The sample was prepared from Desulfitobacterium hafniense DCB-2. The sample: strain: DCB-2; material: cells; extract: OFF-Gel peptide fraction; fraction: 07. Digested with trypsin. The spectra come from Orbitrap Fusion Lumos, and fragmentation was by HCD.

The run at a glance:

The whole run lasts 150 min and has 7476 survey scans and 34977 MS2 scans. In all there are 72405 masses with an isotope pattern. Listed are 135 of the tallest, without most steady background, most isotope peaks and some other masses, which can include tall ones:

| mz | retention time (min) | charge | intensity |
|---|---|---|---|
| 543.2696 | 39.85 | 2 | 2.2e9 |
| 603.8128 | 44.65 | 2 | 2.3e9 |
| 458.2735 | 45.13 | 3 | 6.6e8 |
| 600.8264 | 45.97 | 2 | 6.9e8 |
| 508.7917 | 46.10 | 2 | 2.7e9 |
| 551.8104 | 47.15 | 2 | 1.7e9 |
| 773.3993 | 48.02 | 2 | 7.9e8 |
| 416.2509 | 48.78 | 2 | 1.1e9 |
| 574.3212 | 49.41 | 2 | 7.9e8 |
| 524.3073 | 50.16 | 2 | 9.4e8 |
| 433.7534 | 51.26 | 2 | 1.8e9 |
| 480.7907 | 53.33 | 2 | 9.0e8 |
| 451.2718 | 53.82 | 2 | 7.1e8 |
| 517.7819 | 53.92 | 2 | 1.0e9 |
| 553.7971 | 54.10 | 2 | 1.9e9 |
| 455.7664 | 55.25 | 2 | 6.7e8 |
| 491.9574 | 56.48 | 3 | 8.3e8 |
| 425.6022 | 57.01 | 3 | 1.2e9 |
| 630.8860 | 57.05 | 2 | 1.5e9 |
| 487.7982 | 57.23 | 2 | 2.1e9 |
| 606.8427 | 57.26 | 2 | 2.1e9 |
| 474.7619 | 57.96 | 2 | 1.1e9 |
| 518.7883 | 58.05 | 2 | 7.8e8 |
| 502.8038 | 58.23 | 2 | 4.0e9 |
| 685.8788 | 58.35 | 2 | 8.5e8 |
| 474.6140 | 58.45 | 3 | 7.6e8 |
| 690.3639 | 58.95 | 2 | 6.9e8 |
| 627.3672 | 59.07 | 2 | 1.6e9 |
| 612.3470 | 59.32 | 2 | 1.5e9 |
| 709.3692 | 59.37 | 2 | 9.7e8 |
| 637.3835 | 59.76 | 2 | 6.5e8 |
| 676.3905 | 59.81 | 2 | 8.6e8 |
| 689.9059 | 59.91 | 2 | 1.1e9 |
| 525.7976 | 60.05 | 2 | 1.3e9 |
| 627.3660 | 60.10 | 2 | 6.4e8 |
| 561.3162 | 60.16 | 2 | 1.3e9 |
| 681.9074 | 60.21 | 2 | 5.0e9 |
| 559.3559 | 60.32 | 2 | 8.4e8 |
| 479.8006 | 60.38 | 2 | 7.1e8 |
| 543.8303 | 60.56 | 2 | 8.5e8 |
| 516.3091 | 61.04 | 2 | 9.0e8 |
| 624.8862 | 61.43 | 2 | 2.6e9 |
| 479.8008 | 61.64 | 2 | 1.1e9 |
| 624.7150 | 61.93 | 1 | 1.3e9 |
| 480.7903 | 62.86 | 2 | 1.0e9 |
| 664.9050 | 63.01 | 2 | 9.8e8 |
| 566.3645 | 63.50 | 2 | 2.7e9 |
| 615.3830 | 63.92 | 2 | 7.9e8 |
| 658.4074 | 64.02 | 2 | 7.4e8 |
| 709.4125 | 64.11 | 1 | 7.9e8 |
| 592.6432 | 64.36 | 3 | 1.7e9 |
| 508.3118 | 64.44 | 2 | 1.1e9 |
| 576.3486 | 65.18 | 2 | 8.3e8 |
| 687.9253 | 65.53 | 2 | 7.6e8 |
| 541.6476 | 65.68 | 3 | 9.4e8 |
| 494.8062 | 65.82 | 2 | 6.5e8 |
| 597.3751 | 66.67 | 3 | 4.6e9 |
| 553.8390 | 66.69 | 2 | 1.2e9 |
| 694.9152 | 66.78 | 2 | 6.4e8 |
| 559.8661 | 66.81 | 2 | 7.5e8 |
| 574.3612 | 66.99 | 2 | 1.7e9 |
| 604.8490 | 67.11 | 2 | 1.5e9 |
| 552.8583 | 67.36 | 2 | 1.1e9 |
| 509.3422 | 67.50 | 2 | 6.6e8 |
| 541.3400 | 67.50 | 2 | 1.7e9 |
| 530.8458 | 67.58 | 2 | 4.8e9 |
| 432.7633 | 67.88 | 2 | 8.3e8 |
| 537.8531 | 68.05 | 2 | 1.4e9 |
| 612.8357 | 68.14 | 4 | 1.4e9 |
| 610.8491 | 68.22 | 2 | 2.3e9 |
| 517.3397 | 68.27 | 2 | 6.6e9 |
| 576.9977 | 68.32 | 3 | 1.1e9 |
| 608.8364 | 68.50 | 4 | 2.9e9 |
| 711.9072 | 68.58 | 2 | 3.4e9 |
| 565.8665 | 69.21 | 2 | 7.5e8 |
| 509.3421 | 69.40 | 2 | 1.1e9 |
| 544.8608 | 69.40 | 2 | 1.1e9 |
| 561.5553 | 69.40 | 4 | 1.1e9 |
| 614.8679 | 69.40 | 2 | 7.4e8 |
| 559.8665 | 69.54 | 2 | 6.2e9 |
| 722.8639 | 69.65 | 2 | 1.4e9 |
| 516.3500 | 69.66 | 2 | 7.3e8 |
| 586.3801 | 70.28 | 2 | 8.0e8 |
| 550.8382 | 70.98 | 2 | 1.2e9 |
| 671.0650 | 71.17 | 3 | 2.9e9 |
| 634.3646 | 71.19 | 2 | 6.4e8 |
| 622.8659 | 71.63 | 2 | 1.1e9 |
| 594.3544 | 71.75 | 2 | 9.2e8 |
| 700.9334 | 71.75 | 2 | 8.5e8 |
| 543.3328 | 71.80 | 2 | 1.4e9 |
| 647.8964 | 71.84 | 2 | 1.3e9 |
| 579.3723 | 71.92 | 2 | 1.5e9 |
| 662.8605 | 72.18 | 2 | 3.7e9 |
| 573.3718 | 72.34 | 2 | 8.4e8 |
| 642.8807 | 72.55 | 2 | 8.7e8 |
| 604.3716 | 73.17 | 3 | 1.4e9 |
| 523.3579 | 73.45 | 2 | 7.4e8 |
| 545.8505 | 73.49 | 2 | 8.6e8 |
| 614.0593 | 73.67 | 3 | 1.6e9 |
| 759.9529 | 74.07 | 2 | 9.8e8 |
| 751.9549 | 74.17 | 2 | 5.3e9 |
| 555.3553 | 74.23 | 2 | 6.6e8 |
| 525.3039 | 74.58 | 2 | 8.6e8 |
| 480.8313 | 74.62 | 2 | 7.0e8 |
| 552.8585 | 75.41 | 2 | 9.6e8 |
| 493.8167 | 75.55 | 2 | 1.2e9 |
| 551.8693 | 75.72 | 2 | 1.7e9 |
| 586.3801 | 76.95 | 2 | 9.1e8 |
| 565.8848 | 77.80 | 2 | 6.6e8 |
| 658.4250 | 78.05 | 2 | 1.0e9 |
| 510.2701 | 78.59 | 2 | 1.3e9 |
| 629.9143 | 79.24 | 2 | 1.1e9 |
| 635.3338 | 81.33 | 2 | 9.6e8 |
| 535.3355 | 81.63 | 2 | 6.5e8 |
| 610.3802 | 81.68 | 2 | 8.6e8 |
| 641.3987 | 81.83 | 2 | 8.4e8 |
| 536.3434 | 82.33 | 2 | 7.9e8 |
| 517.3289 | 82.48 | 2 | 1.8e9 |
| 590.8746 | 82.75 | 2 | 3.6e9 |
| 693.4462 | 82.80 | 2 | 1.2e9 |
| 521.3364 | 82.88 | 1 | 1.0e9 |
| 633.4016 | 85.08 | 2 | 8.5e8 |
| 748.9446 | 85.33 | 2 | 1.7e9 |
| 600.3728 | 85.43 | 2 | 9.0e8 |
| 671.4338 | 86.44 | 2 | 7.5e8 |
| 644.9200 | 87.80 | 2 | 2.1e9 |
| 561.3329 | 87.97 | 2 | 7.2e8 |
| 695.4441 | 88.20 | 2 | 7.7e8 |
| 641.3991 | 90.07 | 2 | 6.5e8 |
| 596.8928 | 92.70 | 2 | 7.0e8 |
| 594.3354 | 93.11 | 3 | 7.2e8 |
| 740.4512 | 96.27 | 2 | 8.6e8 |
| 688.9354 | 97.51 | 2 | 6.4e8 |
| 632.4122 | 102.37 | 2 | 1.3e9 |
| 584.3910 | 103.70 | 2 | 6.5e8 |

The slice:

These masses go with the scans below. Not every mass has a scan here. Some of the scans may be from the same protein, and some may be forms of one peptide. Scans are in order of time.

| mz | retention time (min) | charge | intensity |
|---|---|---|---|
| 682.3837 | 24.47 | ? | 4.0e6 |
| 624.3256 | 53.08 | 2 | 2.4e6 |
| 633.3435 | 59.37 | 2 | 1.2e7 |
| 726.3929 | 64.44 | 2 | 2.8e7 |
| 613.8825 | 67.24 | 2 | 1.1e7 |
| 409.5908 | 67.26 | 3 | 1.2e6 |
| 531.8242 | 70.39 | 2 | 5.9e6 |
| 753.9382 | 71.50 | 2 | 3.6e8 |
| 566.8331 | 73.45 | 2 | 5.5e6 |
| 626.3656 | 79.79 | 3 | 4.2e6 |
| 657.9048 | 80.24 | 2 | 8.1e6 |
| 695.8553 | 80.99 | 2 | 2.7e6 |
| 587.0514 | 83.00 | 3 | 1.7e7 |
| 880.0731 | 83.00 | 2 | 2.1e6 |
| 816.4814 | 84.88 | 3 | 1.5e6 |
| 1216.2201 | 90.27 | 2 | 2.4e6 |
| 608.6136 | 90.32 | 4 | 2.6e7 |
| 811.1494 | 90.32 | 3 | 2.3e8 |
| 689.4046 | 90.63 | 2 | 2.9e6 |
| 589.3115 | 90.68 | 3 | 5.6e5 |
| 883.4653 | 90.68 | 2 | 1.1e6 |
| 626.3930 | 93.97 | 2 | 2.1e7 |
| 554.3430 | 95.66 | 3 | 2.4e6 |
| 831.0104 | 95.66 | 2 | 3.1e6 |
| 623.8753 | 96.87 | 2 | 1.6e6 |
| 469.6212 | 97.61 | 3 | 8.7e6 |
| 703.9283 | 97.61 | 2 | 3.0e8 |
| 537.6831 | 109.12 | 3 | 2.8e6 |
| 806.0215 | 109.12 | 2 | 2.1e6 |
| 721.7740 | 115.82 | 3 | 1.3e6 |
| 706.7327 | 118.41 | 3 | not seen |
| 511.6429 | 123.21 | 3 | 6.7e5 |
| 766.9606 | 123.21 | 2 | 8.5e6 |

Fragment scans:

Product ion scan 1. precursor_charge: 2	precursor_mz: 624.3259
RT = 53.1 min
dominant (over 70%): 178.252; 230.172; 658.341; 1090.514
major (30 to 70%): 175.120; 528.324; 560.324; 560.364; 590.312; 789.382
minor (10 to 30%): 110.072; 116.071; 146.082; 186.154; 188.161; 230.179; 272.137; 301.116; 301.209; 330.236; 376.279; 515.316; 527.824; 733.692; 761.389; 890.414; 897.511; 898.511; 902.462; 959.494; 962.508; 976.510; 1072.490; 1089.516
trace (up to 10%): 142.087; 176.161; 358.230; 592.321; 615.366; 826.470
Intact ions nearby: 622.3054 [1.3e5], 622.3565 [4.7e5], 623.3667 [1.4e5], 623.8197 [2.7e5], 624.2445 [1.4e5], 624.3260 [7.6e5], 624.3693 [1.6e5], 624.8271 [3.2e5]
Possible identities:
  [TMT6plex]-QGQDMIGNR - 98%
Labelled peaks: 230.17 tag ion, 658.34 b4, 590.31 y5, 175.12 y1, 789.38 b5, 515.32 a3, 890.41 y8, 301.12 GQD internal, 272.14 y2-NH3, 902.46 b6, 330.24 a1, 761.39 a5, 959.49 b7, 358.23 b1

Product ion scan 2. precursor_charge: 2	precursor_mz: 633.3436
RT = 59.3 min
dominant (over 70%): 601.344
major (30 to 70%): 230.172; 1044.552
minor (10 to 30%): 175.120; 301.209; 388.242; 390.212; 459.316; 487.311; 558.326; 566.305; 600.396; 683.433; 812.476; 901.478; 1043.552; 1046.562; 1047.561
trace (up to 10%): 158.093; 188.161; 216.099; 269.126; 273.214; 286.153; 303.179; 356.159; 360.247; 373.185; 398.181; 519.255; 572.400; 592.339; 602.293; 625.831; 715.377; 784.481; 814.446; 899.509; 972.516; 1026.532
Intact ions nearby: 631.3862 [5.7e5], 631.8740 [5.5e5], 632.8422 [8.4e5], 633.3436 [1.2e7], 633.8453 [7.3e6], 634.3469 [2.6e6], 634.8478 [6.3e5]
Possible identities:
  [TMT6plex]-ASVLM[Oxidation]ESQR - 99%
Labelled peaks: 601.34 precursor-CH4SO 2+, 230.17 tag ion, 487.31 b3, 600.40 b4, 459.32 a3, 175.12 y1, 388.24 b2, 683.43 b5-CH4SO, 901.48 y8-CH4SO, 390.21 y3, 812.48 b6-CH4SO, 301.21 b1, 273.21 a1, 572.40 a4, 519.26 y4, 360.25 a2, 602.29 y5-CH4SO, 158.09 y1-NH3, 715.38 y6-CH4SO, 373.19 y3-NH3, 899.51 b7-CH4SO, 286.15 y2-NH3, 303.18 y2, 814.45 y7-CH4SO

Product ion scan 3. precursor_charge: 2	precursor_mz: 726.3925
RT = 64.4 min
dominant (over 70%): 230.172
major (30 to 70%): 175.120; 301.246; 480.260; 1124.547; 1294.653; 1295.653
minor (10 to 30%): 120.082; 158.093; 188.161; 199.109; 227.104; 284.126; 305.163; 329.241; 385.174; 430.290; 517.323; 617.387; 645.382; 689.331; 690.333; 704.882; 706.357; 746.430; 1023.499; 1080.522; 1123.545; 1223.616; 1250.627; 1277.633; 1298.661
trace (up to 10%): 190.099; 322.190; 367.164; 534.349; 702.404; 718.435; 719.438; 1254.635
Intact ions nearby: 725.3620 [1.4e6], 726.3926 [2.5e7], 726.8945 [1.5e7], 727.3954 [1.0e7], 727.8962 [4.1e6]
Possible identities:
  [TMT6plex]-VTSQTPEGTFR - 99%
Labelled peaks: 230.17 tag ion, 175.12 y1, 480.26 y4, 301.25 a1, 329.24 b1, 645.38 b4, 746.43 b5, 120.08 immonium F, 706.36 y6, 227.10 PE internal, 305.16 y2-NH3, 430.29 b2, 284.13 PEG internal, 517.32 b3, 158.09 y1-NH3, 199.11 TP internal, 1123.55 y10, 617.39 a4, 689.33 y6-NH3, 385.17 TPEG internal, 322.19 y2, 718.44 a5

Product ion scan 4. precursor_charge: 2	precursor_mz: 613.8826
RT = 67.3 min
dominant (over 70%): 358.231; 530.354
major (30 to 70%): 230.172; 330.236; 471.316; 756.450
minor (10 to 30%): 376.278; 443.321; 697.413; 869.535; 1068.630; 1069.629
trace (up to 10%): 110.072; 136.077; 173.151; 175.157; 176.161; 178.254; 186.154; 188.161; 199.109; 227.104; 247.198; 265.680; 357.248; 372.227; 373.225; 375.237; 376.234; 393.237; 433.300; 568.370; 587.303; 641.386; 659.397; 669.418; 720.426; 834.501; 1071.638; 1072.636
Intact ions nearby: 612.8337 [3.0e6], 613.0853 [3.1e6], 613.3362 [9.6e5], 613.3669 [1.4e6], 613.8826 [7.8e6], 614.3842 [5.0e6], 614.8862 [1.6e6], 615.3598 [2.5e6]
Possible identities:
  [TMT6plex]-QLPEPGK[TMT6plex] - 99%
Labelled peaks: 530.35 y3, 358.23 b1, 230.17 tag ion, 756.45 y5, 471.32 b2, 330.24 a1, 376.28 y1, 443.32 a2, 697.41 b4, 869.54 y6, 659.40 y4, 433.30 y2, 641.39 y4-H2O, 669.42 a4, 227.10 PE internal, 199.11 PE-CO internal, 568.37 b3

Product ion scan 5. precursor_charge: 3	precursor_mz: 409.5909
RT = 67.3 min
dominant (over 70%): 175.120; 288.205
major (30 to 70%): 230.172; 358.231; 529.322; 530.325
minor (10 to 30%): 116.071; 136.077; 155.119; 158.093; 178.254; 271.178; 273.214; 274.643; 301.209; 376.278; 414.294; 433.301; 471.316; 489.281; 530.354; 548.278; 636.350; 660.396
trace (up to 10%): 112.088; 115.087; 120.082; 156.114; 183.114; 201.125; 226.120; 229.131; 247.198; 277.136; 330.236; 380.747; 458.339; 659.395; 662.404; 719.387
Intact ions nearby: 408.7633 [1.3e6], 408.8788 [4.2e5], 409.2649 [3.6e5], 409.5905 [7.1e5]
Same neutral mass as scan 4, at another charge and at about the same time. The peaks in common include that scan's b1, b2, y1, y2, y3 and y4.
Possible identities:
  [TMT6plex]-QLPEPGK[TMT6plex] - 99%
Labelled peaks: 230.17 tag ion, 358.23 b1, 376.28 y1, 471.32 b2, 433.30 y2, 530.35 y3, 659.40 y4, 330.24 a1

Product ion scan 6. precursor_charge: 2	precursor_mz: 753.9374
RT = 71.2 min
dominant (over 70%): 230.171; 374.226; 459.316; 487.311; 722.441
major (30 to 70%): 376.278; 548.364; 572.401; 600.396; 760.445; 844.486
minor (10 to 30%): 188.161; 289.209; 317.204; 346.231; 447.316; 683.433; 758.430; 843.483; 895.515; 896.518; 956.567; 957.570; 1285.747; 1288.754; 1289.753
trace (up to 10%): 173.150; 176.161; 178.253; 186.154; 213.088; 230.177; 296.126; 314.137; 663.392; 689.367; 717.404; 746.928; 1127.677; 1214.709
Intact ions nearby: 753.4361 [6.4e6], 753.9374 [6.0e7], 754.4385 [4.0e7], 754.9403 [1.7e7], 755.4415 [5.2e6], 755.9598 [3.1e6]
Possible identities:
  [TMT6plex]-SGIIM[Oxidation]PDTAK[TMT6plex] - 99%
Labelled peaks: 487.31 b3, 230.17 tag ion, 459.32 a3, 374.23 b2, 548.36 y3, 760.45 y5, 600.40 b4, 572.40 a4, 376.28 y1, 844.49 b6, 843.48 y6-CH4SO, 447.32 y2, 317.20 b1, 683.43 b5-CH4SO, 289.21 a1, 895.52 b7-CH4SO, 956.57 y7-CH4SO, 346.23 a2, 296.13 PDT-H2O internal, 663.39 y4, 213.09 PD internal, 314.14 PDT internal

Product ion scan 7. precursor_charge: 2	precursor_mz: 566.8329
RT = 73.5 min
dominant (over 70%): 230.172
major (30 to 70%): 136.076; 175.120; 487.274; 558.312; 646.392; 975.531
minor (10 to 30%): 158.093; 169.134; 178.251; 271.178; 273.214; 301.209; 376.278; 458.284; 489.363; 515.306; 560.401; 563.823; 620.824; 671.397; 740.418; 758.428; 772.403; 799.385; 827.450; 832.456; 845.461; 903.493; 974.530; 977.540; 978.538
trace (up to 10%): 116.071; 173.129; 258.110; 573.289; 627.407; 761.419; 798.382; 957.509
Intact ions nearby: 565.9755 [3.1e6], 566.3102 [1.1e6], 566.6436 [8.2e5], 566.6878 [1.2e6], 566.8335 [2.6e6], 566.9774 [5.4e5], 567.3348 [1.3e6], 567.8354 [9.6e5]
Possible identities:
  [TMT6plex]-AADALSSLR - 99%
Labelled peaks: 230.17 tag ion, 175.12 y1, 646.39 y6, 487.27 b3, 558.31 b4, 671.40 b5, 158.09 y1-NH3, 827.45 b7-H2O, 301.21 b1, 758.43 b6, 740.42 b6-H2O, 832.46 y8, 845.46 b7, 273.21 a1, 271.18 y2-NH3, 258.11 ADA internal, 761.42 y7

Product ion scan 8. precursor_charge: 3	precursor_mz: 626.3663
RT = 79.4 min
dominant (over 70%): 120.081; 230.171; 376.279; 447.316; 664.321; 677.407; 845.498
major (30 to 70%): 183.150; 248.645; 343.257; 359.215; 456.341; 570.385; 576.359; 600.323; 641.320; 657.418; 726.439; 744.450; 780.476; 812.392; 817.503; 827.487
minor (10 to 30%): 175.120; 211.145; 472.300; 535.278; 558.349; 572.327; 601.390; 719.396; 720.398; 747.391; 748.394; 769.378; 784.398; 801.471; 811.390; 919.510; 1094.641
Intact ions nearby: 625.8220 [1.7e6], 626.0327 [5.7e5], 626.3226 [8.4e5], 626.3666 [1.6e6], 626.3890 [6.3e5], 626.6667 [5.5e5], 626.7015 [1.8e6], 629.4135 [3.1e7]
Possible identities:
  [TMT6plex]-ILNSSTINQTEAK[TMT6plex] - 99%
Labelled peaks: 447.32 y2, 230.17 tag ion, 845.50 b6, 376.28 y1, 677.41 y4, 576.36 y3, 827.49 b6-H2O, 570.39 b3, 744.45 b5, 343.26 b1, 657.42 b4, 456.34 b2, 726.44 b5-H2O, 817.50 a6, 558.35 y3-H2O, 919.51 y6

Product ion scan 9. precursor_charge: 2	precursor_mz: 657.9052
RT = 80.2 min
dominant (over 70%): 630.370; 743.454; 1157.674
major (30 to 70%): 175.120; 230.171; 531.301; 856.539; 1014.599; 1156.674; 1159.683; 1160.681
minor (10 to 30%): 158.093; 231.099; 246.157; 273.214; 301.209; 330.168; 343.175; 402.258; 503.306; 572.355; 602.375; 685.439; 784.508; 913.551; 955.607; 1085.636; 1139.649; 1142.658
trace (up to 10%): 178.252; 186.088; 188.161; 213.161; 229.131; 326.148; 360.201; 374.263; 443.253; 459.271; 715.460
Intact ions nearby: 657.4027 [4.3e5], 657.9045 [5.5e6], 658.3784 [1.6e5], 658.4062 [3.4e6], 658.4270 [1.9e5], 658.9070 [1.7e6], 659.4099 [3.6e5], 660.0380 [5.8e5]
Possible identities:
  [TMT6plex]-ATEVILVNAR - 99%
Labelled peaks: 743.45 b5, 630.37 b4, 230.17 tag ion, 531.30 b3, 856.54 b6, 175.12 y1, 1014.60 y9, 784.51 y7, 301.21 b1, 273.21 a1, 343.18 y3-NH3, 158.09 y1-NH3, 685.44 y6, 602.38 a4, 913.55 y8, 955.61 b7, 330.17 TEV internal, 503.31 a3, 402.26 b2, 246.16 y2, 572.36 y5, 231.10 TE internal, 229.13 y2-NH3, 360.20 y3, 443.25 TEVI internal, 715.46 a5, 459.27 y4, 213.16 VI internal, 186.09 NA internal, 374.26 a2

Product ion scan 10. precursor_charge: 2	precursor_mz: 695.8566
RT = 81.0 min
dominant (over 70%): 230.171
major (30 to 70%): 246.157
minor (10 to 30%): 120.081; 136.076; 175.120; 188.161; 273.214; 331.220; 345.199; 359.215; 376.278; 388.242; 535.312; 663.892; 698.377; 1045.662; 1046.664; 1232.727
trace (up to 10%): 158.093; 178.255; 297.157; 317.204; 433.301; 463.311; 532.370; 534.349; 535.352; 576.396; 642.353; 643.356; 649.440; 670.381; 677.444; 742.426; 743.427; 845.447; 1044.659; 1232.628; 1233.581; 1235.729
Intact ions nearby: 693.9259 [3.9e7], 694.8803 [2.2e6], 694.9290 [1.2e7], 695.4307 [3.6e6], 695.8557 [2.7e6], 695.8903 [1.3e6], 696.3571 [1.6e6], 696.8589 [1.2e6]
Possible identities:
  [TMT6plex]-SAFYFANDAR - 99%
Labelled peaks: 230.17 tag ion, 246.16 y2, 175.12 y1, 698.38 b4, 535.31 b3, 136.08 immonium Y, 120.08 immonium F, 388.24 b2, 158.09 y1-NH3, 845.45 b5, 317.20 b1, 670.38 a4

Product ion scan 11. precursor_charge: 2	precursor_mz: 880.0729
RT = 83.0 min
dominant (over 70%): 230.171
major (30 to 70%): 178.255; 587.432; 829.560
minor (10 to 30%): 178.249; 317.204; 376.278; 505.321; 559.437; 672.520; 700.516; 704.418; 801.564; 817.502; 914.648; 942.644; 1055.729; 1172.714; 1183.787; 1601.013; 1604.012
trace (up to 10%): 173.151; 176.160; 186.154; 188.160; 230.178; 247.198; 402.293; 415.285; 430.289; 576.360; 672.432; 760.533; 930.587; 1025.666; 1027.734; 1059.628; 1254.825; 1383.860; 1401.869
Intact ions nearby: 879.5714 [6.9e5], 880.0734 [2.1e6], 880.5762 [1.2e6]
Possible identities:
  [TMT6plex]-K[TMT6plex]LEILQAEK[TMT6plex] - 99%
Labelled peaks: 230.17 tag ion, 829.56 b3, 587.43 b1, 376.28 y1, 1183.79 b6, 942.64 b4, 1055.73 b5, 817.50 y5, 700.52 b2, 559.44 a1, 505.32 y2, 1172.71 y8, 914.65 a4, 801.56 a3, 704.42 y4, 672.52 a2, 1027.73 a5, 930.59 y6, 576.36 y3, 1254.83 b7, 1383.86 b8, 1059.63 y7

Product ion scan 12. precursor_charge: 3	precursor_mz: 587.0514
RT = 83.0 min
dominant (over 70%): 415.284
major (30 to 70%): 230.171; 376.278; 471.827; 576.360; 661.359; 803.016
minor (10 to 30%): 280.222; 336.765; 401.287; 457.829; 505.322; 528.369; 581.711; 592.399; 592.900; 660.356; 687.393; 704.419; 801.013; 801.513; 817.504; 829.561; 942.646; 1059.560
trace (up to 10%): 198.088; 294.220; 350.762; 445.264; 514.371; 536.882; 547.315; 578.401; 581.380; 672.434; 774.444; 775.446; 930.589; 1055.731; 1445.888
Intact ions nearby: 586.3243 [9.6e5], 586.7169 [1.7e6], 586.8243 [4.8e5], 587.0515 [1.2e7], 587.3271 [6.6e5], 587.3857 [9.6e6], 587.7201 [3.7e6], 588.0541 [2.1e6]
The same neutral mass as scan 11, at another charge and at about the same time. Recurring here: that scan's b4, b5, y1, y2, y3, y4, y5 and y6.
Possible identities:
  [TMT6plex]-K[TMT6plex]LEILQAEK[TMT6plex] - 99%
Labelled peaks: 415.28 b3 2+, 230.17 tag ion, 576.36 y3, 471.83 b4 2+, 376.28 y1, 704.42 y4, 829.56 b3, 505.32 y2, 817.50 y5, 528.37 b5 2+, 592.90 b6 2+ 13C, 592.40 b6 2+, 687.39 y4-NH3, 942.65 b4, 581.71 precursor-NH3 3+ 13C, 294.22 b1 2+, 1055.73 b5, 930.59 y6, 350.76 b2 2+, 581.38 precursor-NH3 3+

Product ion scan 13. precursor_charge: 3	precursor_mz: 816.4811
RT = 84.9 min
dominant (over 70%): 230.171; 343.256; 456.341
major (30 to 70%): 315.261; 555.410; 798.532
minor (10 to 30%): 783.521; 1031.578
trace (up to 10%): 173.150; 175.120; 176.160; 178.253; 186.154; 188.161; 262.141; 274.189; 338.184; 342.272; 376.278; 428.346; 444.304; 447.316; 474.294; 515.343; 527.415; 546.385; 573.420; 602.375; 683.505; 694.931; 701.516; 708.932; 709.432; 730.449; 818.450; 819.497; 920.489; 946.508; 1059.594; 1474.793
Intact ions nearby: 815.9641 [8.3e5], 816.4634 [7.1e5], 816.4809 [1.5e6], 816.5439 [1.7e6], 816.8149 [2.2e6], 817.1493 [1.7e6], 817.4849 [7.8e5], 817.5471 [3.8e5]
Possible identities:
  [TMT6plex]-ITASSEQLK[TMT6plex]PDAW[Oxidation]VAK[TMT6plex] - 75%
Labelled peaks: 230.17 tag ion, 343.26 b1, 315.26 a1, 1031.58 y7, 376.28 y1, 946.51 b7, 447.32 y2, 730.45 y4-H2O, 819.50 y5, 818.45 b6, 1059.59 b8, 444.30 b2, 709.43 b9 2+ 13C, 708.93 b9 2+, 515.34 b3, 602.38 b4, 546.39 y3

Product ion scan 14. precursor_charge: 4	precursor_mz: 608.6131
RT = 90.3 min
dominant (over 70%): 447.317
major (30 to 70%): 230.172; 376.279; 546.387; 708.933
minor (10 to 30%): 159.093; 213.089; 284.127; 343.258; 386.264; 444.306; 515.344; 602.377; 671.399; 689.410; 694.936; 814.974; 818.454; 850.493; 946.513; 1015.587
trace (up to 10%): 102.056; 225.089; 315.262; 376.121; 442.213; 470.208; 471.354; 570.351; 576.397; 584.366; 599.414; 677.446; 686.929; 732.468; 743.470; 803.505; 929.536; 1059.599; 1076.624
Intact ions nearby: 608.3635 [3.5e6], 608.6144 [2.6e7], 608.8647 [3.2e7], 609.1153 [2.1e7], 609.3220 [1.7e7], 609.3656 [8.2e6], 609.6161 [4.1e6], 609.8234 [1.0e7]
Possible identities:
  [TMT6plex]-ITASSEQLK[TMT6plex]PDAWVAK[TMT6plex] - 99%
Labelled peaks: 447.32 y2, 230.17 tag ion, 708.93 b9 2+, 376.28 y1, 546.39 y3, 814.97 b11 2+, 159.09 immonium W, 602.38 b4, 284.13 PDA internal, 213.09 PD internal, 515.34 b3, 850.49 b12 2+, 689.41 b5, 818.45 b6, 671.40 b5-H2O, 946.51 b7, 343.26 b1, 444.31 b2, 1015.59 y7, 584.37 b4-H2O, 471.35 LK[TMT6plex] internal, 686.93 y8 2+, 315.26 a1, 599.41 QLK[TMT6plex] internal, 732.47 y4, 803.51 y5, 570.35 K[TMT6plex]PD internal, 102.06 immonium E, 470.21 PDAW internal, 1059.60 b8, 743.47 y9 2+

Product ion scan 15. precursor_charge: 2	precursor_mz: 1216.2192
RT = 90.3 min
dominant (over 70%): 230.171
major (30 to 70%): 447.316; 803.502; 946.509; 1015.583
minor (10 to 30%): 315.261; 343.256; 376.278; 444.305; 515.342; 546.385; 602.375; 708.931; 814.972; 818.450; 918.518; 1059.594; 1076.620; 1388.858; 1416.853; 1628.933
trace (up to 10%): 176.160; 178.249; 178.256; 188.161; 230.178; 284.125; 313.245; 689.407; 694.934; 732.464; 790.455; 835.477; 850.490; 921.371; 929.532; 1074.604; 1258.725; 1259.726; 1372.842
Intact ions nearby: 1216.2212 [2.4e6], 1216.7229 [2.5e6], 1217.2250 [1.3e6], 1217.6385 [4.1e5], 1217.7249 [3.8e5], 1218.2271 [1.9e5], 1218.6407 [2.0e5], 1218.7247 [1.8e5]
The same neutral mass as scan 14, in a different charge state and at about the same time. Recurring here: that scan's b11 2+, b12 2+, y1, y2, y3, y4, y5 and y7.
Possible identities:
  [TMT6plex]-ITASSEQLK[TMT6plex]PDAWVAK[TMT6plex] - 99%
Labelled peaks: 230.17 tag ion, 1015.58 y7, 946.51 b7, 803.50 y5, 447.32 y2, 1416.85 b9, 376.28 y1, 1059.59 b8, 343.26 b1, 315.26 a1, 444.31 b2, 814.97 b11 2+, 818.45 b6, 546.39 y3, 515.34 b3, 708.93 b9 2+, 602.38 b4, 1388.86 a9, 918.52 a7, 1628.93 b11, 732.46 y4, 850.49 b12 2+, 1372.84 y8, 689.41 b5, 790.46 a6, 284.13 PDA internal

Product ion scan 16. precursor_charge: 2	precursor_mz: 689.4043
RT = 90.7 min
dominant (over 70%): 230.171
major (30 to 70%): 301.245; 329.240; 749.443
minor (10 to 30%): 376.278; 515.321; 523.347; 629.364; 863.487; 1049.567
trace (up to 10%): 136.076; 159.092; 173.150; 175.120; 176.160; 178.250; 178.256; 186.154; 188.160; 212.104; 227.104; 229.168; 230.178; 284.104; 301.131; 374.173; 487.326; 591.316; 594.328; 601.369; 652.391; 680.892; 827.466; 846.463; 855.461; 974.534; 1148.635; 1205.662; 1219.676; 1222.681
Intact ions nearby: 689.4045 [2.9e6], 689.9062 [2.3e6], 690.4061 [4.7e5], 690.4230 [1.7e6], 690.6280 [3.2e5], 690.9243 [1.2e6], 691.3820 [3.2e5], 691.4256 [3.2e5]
Possible identities:
  [TMT6plex]-VWNPEFK[TMT6plex] - 99%
Labelled peaks: 230.17 tag ion, 749.44 y4, 329.24 b1, 301.25 a1, 629.36 b3, 523.35 y2, 515.32 b2, 376.28 y1, 1049.57 y6, 863.49 y5, 601.37 a3, 855.46 b5, 652.39 y3, 487.33 a2, 159.09 immonium W, 227.10 PE internal, 827.47 a5, 846.46 y5-NH3, 212.10 NP internal, 301.13 WN internal, 680.89 precursor-NH3 2+, 374.17 PEF internal

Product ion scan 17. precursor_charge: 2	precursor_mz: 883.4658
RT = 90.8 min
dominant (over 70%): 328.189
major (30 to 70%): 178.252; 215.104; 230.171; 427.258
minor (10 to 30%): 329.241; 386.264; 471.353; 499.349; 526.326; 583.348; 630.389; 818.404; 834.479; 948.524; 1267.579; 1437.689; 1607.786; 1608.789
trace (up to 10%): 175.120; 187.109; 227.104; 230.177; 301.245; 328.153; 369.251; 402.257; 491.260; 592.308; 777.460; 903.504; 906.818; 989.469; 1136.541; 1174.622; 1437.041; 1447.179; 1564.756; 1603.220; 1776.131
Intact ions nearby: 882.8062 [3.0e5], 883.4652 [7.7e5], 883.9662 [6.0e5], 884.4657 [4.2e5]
Possible identities:
  [TMT6plex]-VGIMFGNPETTTGGR - 99%
Labelled peaks: 230.17 tag ion, 386.26 b2, 948.52 b7, 630.39 b4, 1267.58 y12, 329.24 b1, 499.35 b3, 818.40 y8, 471.35 a3, 1437.69 y14, 834.48 b6, 592.31 y6, 777.46 b5, 1136.54 y11, 175.12 y1, 989.47 y10, 491.26 y5, 301.25 a1, 1174.62 b9, 328.15 PET internal

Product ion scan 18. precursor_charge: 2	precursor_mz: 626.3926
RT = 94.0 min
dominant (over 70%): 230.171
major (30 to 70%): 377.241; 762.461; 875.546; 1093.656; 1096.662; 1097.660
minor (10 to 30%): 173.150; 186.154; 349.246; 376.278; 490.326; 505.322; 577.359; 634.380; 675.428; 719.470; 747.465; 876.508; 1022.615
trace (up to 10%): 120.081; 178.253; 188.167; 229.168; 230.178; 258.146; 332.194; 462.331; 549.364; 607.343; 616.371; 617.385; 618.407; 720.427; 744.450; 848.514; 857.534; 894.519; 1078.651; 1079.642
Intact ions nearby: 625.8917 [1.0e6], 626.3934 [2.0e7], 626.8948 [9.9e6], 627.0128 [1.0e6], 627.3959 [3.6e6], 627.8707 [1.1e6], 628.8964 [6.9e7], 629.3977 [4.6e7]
Possible identities:
  [TMT6plex]-FLSGLEK[TMT6plex] - 99%
Labelled peaks: 230.17 tag ion, 377.24 b1, 762.46 y5, 875.55 y6, 376.28 y1, 490.33 b2, 349.25 a1, 634.38 b4, 675.43 y4, 747.47 b5, 876.51 b6, 505.32 y2, 577.36 b3, 719.47 a5, 462.33 a2, 618.41 y3, 549.36 a3, 848.51 a6, 617.39 precursor-H2O 2+, 258.15 LSG internal, 120.08 immonium F, 744.45 y5-H2O, 616.37 b4-H2O, 857.53 y6-H2O

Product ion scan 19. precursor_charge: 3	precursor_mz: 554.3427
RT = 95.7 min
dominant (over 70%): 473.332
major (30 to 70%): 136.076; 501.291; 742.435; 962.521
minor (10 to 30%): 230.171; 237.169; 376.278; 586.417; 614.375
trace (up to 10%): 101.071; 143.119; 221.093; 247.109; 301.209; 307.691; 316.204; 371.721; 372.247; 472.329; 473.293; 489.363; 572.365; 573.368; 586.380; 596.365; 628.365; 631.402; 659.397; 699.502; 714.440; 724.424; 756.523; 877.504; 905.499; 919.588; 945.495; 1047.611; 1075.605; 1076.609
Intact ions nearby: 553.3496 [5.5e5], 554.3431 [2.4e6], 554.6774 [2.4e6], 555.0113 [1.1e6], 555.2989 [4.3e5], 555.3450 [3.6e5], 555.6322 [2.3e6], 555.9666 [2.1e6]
Possible identities:
  [TMT6plex]-AAELQYGILPK[TMT6plex] - 99%
Labelled peaks: 473.33 y2, 742.44 b5, 501.29 b3, 962.52 b7, 136.08 immonium Y, 614.38 b4, 376.28 y1, 230.17 tag ion, 237.17 y2 2+, 586.42 y3, 905.50 b6, 714.44 a5, 372.25 b2, 756.52 y5, 301.21 b1, 101.07 immonium Q, 1076.61 b8 13C, 586.38 a4, 1075.61 b8, 221.09 YG internal, 473.29 a3, 945.50 b7-NH3, 877.50 a6, 724.42 b5-H2O, 1047.61 a8, 596.37 b4-H2O, 919.59 y6, 699.50 y4

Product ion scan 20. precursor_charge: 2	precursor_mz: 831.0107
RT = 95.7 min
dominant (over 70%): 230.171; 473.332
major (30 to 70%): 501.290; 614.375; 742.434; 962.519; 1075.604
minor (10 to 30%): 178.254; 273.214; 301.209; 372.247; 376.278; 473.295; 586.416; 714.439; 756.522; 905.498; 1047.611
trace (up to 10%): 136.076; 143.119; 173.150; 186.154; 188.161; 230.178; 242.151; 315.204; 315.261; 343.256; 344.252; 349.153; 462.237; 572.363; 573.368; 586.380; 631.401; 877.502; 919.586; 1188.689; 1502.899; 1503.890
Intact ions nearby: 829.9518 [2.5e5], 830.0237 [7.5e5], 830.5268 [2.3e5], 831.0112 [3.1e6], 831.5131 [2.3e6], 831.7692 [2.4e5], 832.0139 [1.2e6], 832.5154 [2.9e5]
Same neutral mass as scan 19, in a different charge state and at about the same time. Recurring here: scan 19's b6, b7, b8, y1, y2, y3, y5 and y6.
Possible identities:
  [TMT6plex]-AAELQYGILPK[TMT6plex] - 99%
Labelled peaks: 473.33 y2, 230.17 tag ion, 501.29 b3, 962.52 b7, 742.43 b5, 614.38 b4, 1075.60 b8, 301.21 b1, 376.28 y1, 586.42 y3, 905.50 b6, 372.25 b2, 273.21 a1, 1047.61 a8, 473.30 a3, 714.44 a5, 756.52 y5, 1188.69 b9, 586.38 a4, 877.50 a6, 919.59 y6, 344.25 a2, 242.15 LQ internal, 136.08 immonium Y, 462.24 LQYG internal, 349.15 QYG internal

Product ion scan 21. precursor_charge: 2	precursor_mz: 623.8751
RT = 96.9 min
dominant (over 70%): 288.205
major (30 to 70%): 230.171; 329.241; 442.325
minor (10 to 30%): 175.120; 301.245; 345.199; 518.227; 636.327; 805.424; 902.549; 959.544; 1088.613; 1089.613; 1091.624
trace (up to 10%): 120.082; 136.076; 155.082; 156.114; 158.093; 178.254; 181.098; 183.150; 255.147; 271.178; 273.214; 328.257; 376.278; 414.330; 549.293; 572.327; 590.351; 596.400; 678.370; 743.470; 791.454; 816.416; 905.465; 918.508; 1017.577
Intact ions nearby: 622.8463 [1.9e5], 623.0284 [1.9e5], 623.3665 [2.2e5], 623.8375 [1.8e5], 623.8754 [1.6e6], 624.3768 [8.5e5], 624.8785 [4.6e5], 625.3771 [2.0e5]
Possible identities:
  [TMT6plex]-VIPGFTDIR - 99%
Labelled peaks: 288.21 y2, 329.24 b1, 230.17 tag ion, 442.33 b2, 175.12 y1, 301.25 a1, 805.42 y7, 959.54 b7, 518.23 PGFTD internal, 271.18 y2-NH3, 120.08 immonium F, 596.40 b4, 918.51 y8, 414.33 a2, 158.09 y1-NH3, 155.08 PG internal, 743.47 b5

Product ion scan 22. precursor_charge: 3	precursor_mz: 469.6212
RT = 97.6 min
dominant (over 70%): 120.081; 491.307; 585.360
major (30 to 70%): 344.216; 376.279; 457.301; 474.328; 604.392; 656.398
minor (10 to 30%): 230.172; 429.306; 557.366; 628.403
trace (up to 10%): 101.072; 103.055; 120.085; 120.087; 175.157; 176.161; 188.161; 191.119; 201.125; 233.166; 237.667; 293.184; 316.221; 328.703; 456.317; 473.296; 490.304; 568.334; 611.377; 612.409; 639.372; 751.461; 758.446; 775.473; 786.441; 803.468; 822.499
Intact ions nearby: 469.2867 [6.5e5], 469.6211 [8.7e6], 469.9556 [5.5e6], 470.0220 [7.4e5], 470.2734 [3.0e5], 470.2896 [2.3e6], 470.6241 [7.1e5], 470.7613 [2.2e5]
Possible identities:
  [TMT6plex]-NLQAFLDK[TMT6plex] - 99%
Labelled peaks: 585.36 b3, 491.31 y2, 120.08 immonium F, 656.40 b4, 376.28 y1, 457.30 b2, 344.22 b1, 604.39 y3, 230.17 tag ion, 429.31 a2, 628.40 a4, 557.37 a3, 803.47 b5, 751.46 y4, 775.47 a5, 639.37 b4-NH3, 316.22 a1, 822.50 y5, 568.33 b3-NH3, 101.07 immonium Q, 473.30 y2-H2O, 786.44 b5-NH3

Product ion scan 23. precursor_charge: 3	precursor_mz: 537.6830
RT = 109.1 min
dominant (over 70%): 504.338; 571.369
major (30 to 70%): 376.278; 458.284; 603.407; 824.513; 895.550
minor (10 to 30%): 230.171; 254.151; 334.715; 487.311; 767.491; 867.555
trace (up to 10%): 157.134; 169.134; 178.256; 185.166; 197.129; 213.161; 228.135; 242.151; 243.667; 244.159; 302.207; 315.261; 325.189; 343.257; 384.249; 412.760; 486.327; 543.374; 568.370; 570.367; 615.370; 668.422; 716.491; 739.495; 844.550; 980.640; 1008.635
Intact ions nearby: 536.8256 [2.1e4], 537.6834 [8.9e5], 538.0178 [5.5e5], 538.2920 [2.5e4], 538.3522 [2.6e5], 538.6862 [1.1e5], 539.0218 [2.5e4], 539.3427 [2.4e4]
Possible identities:
  [TMT6plex]-LDIPVGALVQK[TMT6plex] - 99%
Labelled peaks: 571.37 b3, 504.34 y2, 895.55 b7, 824.51 b6, 458.28 b2, 603.41 y3, 376.28 y1, 487.31 y2-NH3, 230.17 tag ion, 867.56 a7, 767.49 b5, 254.15 PVG internal, 1008.64 b8, 543.37 a3, 486.33 y2-H2O, 244.16 y2-NH3 2+, 716.49 y4, 844.55 y6, 185.17 LV-CO internal, 668.42 b4, 343.26 b1, 169.13 PV-CO internal, 739.50 a5, 197.13 PV internal, 242.15 GAL internal, 228.14 VQ internal, 325.19 PVGA internal, 980.64 a8, 213.16 LV internal, 315.26 a1, 302.21 y3 2+

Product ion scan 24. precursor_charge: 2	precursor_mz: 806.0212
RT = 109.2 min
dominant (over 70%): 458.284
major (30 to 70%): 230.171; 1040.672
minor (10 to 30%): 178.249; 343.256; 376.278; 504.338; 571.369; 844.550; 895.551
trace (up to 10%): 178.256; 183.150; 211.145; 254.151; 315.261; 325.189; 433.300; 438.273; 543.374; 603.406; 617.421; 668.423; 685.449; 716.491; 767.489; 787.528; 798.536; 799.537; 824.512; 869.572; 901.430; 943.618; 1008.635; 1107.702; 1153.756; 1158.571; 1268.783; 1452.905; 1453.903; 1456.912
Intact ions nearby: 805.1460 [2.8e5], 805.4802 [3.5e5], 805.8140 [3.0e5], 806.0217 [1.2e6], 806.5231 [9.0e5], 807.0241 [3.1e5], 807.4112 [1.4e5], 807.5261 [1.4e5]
Same neutral mass as scan 23, in a different charge state and at about the same time. The peaks in common include scan 23's b6, b7, b8, y1, y2, y3, y4 and y6.
Possible identities:
  [TMT6plex]-LDIPVGALVQK[TMT6plex] - 99%
Labelled peaks: 458.28 b2, 1040.67 y8, 230.17 tag ion, 571.37 b3, 504.34 y2, 844.55 y6, 376.28 y1, 343.26 b1, 895.55 b7, 603.41 y3, 543.37 a3, 1008.64 b8, 183.15 IP-CO internal, 1153.76 y9, 325.19 PVGA internal, 438.27 PVGAL internal, 716.49 y4, 1268.78 y10, 668.42 b4, 1107.70 b9, 824.51 b6, 315.26 a1, 767.49 b5, 943.62 y7, 254.15 PVG internal, 787.53 y5, 211.15 IP internal

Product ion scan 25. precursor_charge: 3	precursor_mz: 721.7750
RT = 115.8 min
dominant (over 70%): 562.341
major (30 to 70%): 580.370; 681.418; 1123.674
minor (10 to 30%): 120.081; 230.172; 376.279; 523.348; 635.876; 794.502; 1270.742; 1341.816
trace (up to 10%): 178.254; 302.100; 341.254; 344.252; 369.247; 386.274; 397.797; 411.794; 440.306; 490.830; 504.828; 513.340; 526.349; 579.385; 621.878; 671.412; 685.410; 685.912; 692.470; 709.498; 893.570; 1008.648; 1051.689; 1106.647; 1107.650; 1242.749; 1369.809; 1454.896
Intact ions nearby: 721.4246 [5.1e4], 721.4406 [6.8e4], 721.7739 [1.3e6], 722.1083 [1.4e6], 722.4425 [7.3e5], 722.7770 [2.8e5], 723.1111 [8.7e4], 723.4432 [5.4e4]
Possible identities:
  [TMT6plex]-RPLLLGEDFVLTGFK[TMT6plex] - 99%
Labelled peaks: 562.34 b8 2+, 1123.67 b8, 681.42 y4, 580.37 y3, 794.50 y5, 635.88 b9 2+, 376.28 y1, 230.17 tag ion, 120.08 immonium F, 1270.74 b9, 523.35 y2, 1341.82 a10, 685.91 b10 2+ 13C, 685.41 b10 2+, 692.47 b4-NH3, 579.39 b3-NH3, 504.83 b7 2+, 1242.75 a9, 1107.65 b8-NH3 13C, 302.10 GED internal, 386.27 b1, 1106.65 b8-NH3, 411.79 b5 2+, 1369.81 b10, 1008.65 b7, 893.57 y6, 709.50 b4, 440.31 b6 2+

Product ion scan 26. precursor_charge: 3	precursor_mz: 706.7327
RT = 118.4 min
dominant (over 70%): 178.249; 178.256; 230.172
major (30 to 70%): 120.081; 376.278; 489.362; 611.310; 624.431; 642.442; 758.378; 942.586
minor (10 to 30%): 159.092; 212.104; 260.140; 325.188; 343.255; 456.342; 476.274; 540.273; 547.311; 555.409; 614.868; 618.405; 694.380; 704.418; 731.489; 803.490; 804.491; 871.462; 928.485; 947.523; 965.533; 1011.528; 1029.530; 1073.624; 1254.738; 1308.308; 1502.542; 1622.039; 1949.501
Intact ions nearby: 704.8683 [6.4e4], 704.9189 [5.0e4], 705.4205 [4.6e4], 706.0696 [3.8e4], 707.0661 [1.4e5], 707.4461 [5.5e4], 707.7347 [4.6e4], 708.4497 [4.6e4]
Possible identities:
  [TMT6plex]-YM[Oxidation]AFIGTFPNLELK[TMT6plex] - 99%
Labelled peaks: 230.17 tag ion, 120.08 immonium F, 376.28 y1, 489.36 y2, 758.38 b4, 942.59 y6, 611.31 b3, 928.49 b6, 618.41 y3, 871.46 b5, 1029.53 b7, 1011.53 b7-H2O, 540.27 b2, 325.19 PNL internal, 965.53 b7-CH4SO, 476.27 b2-CH4SO, 731.49 y4, 694.38 b4-CH4SO, 547.31 b3-CH4SO

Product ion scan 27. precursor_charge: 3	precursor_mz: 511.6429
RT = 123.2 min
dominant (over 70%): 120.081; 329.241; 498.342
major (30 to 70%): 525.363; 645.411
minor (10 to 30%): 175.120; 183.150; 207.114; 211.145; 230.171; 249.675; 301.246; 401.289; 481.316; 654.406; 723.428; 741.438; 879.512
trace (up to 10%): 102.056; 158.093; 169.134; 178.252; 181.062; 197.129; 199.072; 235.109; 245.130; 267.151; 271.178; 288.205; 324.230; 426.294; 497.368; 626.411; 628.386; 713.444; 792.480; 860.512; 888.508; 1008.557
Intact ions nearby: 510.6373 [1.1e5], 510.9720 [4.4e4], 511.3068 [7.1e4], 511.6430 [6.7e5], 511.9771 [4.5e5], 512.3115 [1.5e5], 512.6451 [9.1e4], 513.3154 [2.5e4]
Possible identities:
  [TMT6plex]-VPVESFFPLLR - 99%
Labelled peaks: 120.08 immonium F, 498.34 y4, 329.24 b1, 525.36 b3, 645.41 y5, 654.41 b4, 741.44 b5, 723.43 b5-H2O, 175.12 y1, 230.17 tag ion, 301.25 a1, 879.51 y7, 211.15 PL internal, 249.68 y4 2+, 481.32 y4-NH3, 207.11 SF-CO internal, 183.15 PL-CO internal, 401.29 y3, 792.48 y6, 497.37 a3, 102.06 immonium E, 426.29 b2, 271.18 y2-NH3, 288.21 y2, 860.51 a6, 888.51 b6, 324.23 PLL internal, 713.44 a5, 626.41 a4, 169.13 PV-CO internal, 197.13 PV internal, 235.11 SF internal, 158.09 y1-NH3, 628.39 y5-NH3, 1008.56 y8, 245.13 FP internal

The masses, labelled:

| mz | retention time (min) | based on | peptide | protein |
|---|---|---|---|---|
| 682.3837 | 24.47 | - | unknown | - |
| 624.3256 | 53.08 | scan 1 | [TMT6plex]-QGQDMIGNR | recA |
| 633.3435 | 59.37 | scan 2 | [TMT6plex]-ASVLM[Oxidation]ESQR | Metal dependent phosphohydrolase (B8FUL4) |
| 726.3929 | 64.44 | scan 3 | [TMT6plex]-VTSQTPEGTFR | clpB |
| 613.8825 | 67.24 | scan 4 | [TMT6plex]-QLPEPGK[TMT6plex] | Metal dependent phosphohydrolase (B8FUL4) |
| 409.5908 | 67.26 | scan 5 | [TMT6plex]-QLPEPGK[TMT6plex] | Metal dependent phosphohydrolase (B8FUL4) |
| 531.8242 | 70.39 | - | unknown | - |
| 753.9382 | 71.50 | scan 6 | [TMT6plex]-SGIIM[Oxidation]PDTAK[TMT6plex] | groES |
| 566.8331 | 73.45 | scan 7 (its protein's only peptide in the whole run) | [TMT6plex]-AADALSSLR | Stage 0 sporulation protein A homolog (B8G1V4) (rests on one peptide) |
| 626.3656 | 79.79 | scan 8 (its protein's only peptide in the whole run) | [TMT6plex]-ILNSSTINQTEAK[TMT6plex] | Methyl-accepting chemotaxis sensory transducer (B8FZV8) (rests on one peptide) |
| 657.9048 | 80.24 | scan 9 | [TMT6plex]-ATEVILVNAR | Metal dependent phosphohydrolase (B8FUL4) |
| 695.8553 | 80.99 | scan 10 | [TMT6plex]-SAFYFANDAR | fdhD |
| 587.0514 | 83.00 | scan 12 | [TMT6plex]-K[TMT6plex]LEILQAEK[TMT6plex] | Superoxide dismutase (B8G178) |
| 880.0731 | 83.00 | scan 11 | [TMT6plex]-K[TMT6plex]LEILQAEK[TMT6plex] | Superoxide dismutase (B8G178) |
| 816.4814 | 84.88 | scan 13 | [TMT6plex]-ITASSEQLK[TMT6plex]PDAW[Oxidation]VAK[TMT6plex] (uncertain) | Rhodanese domain protein (B8FP40), if the peptide is right |
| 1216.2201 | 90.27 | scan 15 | [TMT6plex]-ITASSEQLK[TMT6plex]PDAWVAK[TMT6plex] | Rhodanese domain protein (B8FP40) |
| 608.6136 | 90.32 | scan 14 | [TMT6plex]-ITASSEQLK[TMT6plex]PDAWVAK[TMT6plex] | Rhodanese domain protein (B8FP40) |
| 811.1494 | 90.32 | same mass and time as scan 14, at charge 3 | [TMT6plex]-ITASSEQLK[TMT6plex]PDAWVAK[TMT6plex] | Rhodanese domain protein (B8FP40) |
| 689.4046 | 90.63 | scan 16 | [TMT6plex]-VWNPEFK[TMT6plex] | Superoxide dismutase (B8G178) |
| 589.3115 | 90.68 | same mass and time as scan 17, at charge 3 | [TMT6plex]-VGIMFGNPETTTGGR | recA |
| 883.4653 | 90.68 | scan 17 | [TMT6plex]-VGIMFGNPETTTGGR | recA |
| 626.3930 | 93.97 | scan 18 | [TMT6plex]-FLSGLEK[TMT6plex] | 4Fe-4S ferredoxin (B8G0P8) |
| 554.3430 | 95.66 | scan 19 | [TMT6plex]-AAELQYGILPK[TMT6plex] | clpB |
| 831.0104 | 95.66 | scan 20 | [TMT6plex]-AAELQYGILPK[TMT6plex] | clpB |
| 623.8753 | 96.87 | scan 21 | [TMT6plex]-VIPGFTDIR | 4Fe-4S ferredoxin iron-sulfur binding domain protein (B8FTE6) |
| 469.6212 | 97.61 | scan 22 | [TMT6plex]-NLQAFLDK[TMT6plex] | Rhodanese domain protein (B8FP40) |
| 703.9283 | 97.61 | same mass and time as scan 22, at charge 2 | [TMT6plex]-NLQAFLDK[TMT6plex] | Rhodanese domain protein (B8FP40) |
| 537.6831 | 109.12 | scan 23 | [TMT6plex]-LDIPVGALVQK[TMT6plex] | clpB |
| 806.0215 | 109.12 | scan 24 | [TMT6plex]-LDIPVGALVQK[TMT6plex] | clpB |
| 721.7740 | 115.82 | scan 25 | [TMT6plex]-RPLLLGEDFVLTGFK[TMT6plex] | Arsenate reductase and related (B8FST9) |
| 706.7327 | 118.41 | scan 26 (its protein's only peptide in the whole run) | [TMT6plex]-YM[Oxidation]AFIGTFPNLELK[TMT6plex] | PilT protein domain protein (B8FQR9) (rests on one peptide) |
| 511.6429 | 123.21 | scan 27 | [TMT6plex]-VPVESFFPLLR | 4Fe-4S ferredoxin (B8G0P8) |
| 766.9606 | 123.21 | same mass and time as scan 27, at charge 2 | [TMT6plex]-VPVESFFPLLR | 4Fe-4S ferredoxin (B8G0P8) |

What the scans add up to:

- Scans 1 and 17: 2 peptides of Protein RecA (recA, B8G068). These scans cover residues 200-214 and 234-242 of its 346 residues.
- Scans 2, 4, 5 and 9: 3 peptides of Metal dependent phosphohydrolase (Dhaf_4279, B8FUL4). These scans cover residues 156-165, 230-238 and 707-713 of its 746 residues.
- Scans 3, 19, 20, 23 and 24: 3 peptides of Chaperone protein ClpB (clpB, B8FXB9). These scans cover residues 55-65, 152-162 and 500-510 of its 864 residues.
- Scans 11, 12 and 16: 2 peptides of Superoxide dismutase (Dhaf_1236, B8G178). These scans cover residues 128-143 of its 198 residues.
- Scans 14, 15 and 22: 2 peptides of Rhodanese domain protein (Dhaf_1513, B8FP40). These scans cover residues 149-156 and 181-196 of its 298 residues. Scan 13 may belong here too.
- Scans 18 and 27: 2 peptides of 4Fe-4S ferredoxin (Dhaf_0249, B8G0P8). These scans cover residues 81-87 and 366-376 of its 537 residues.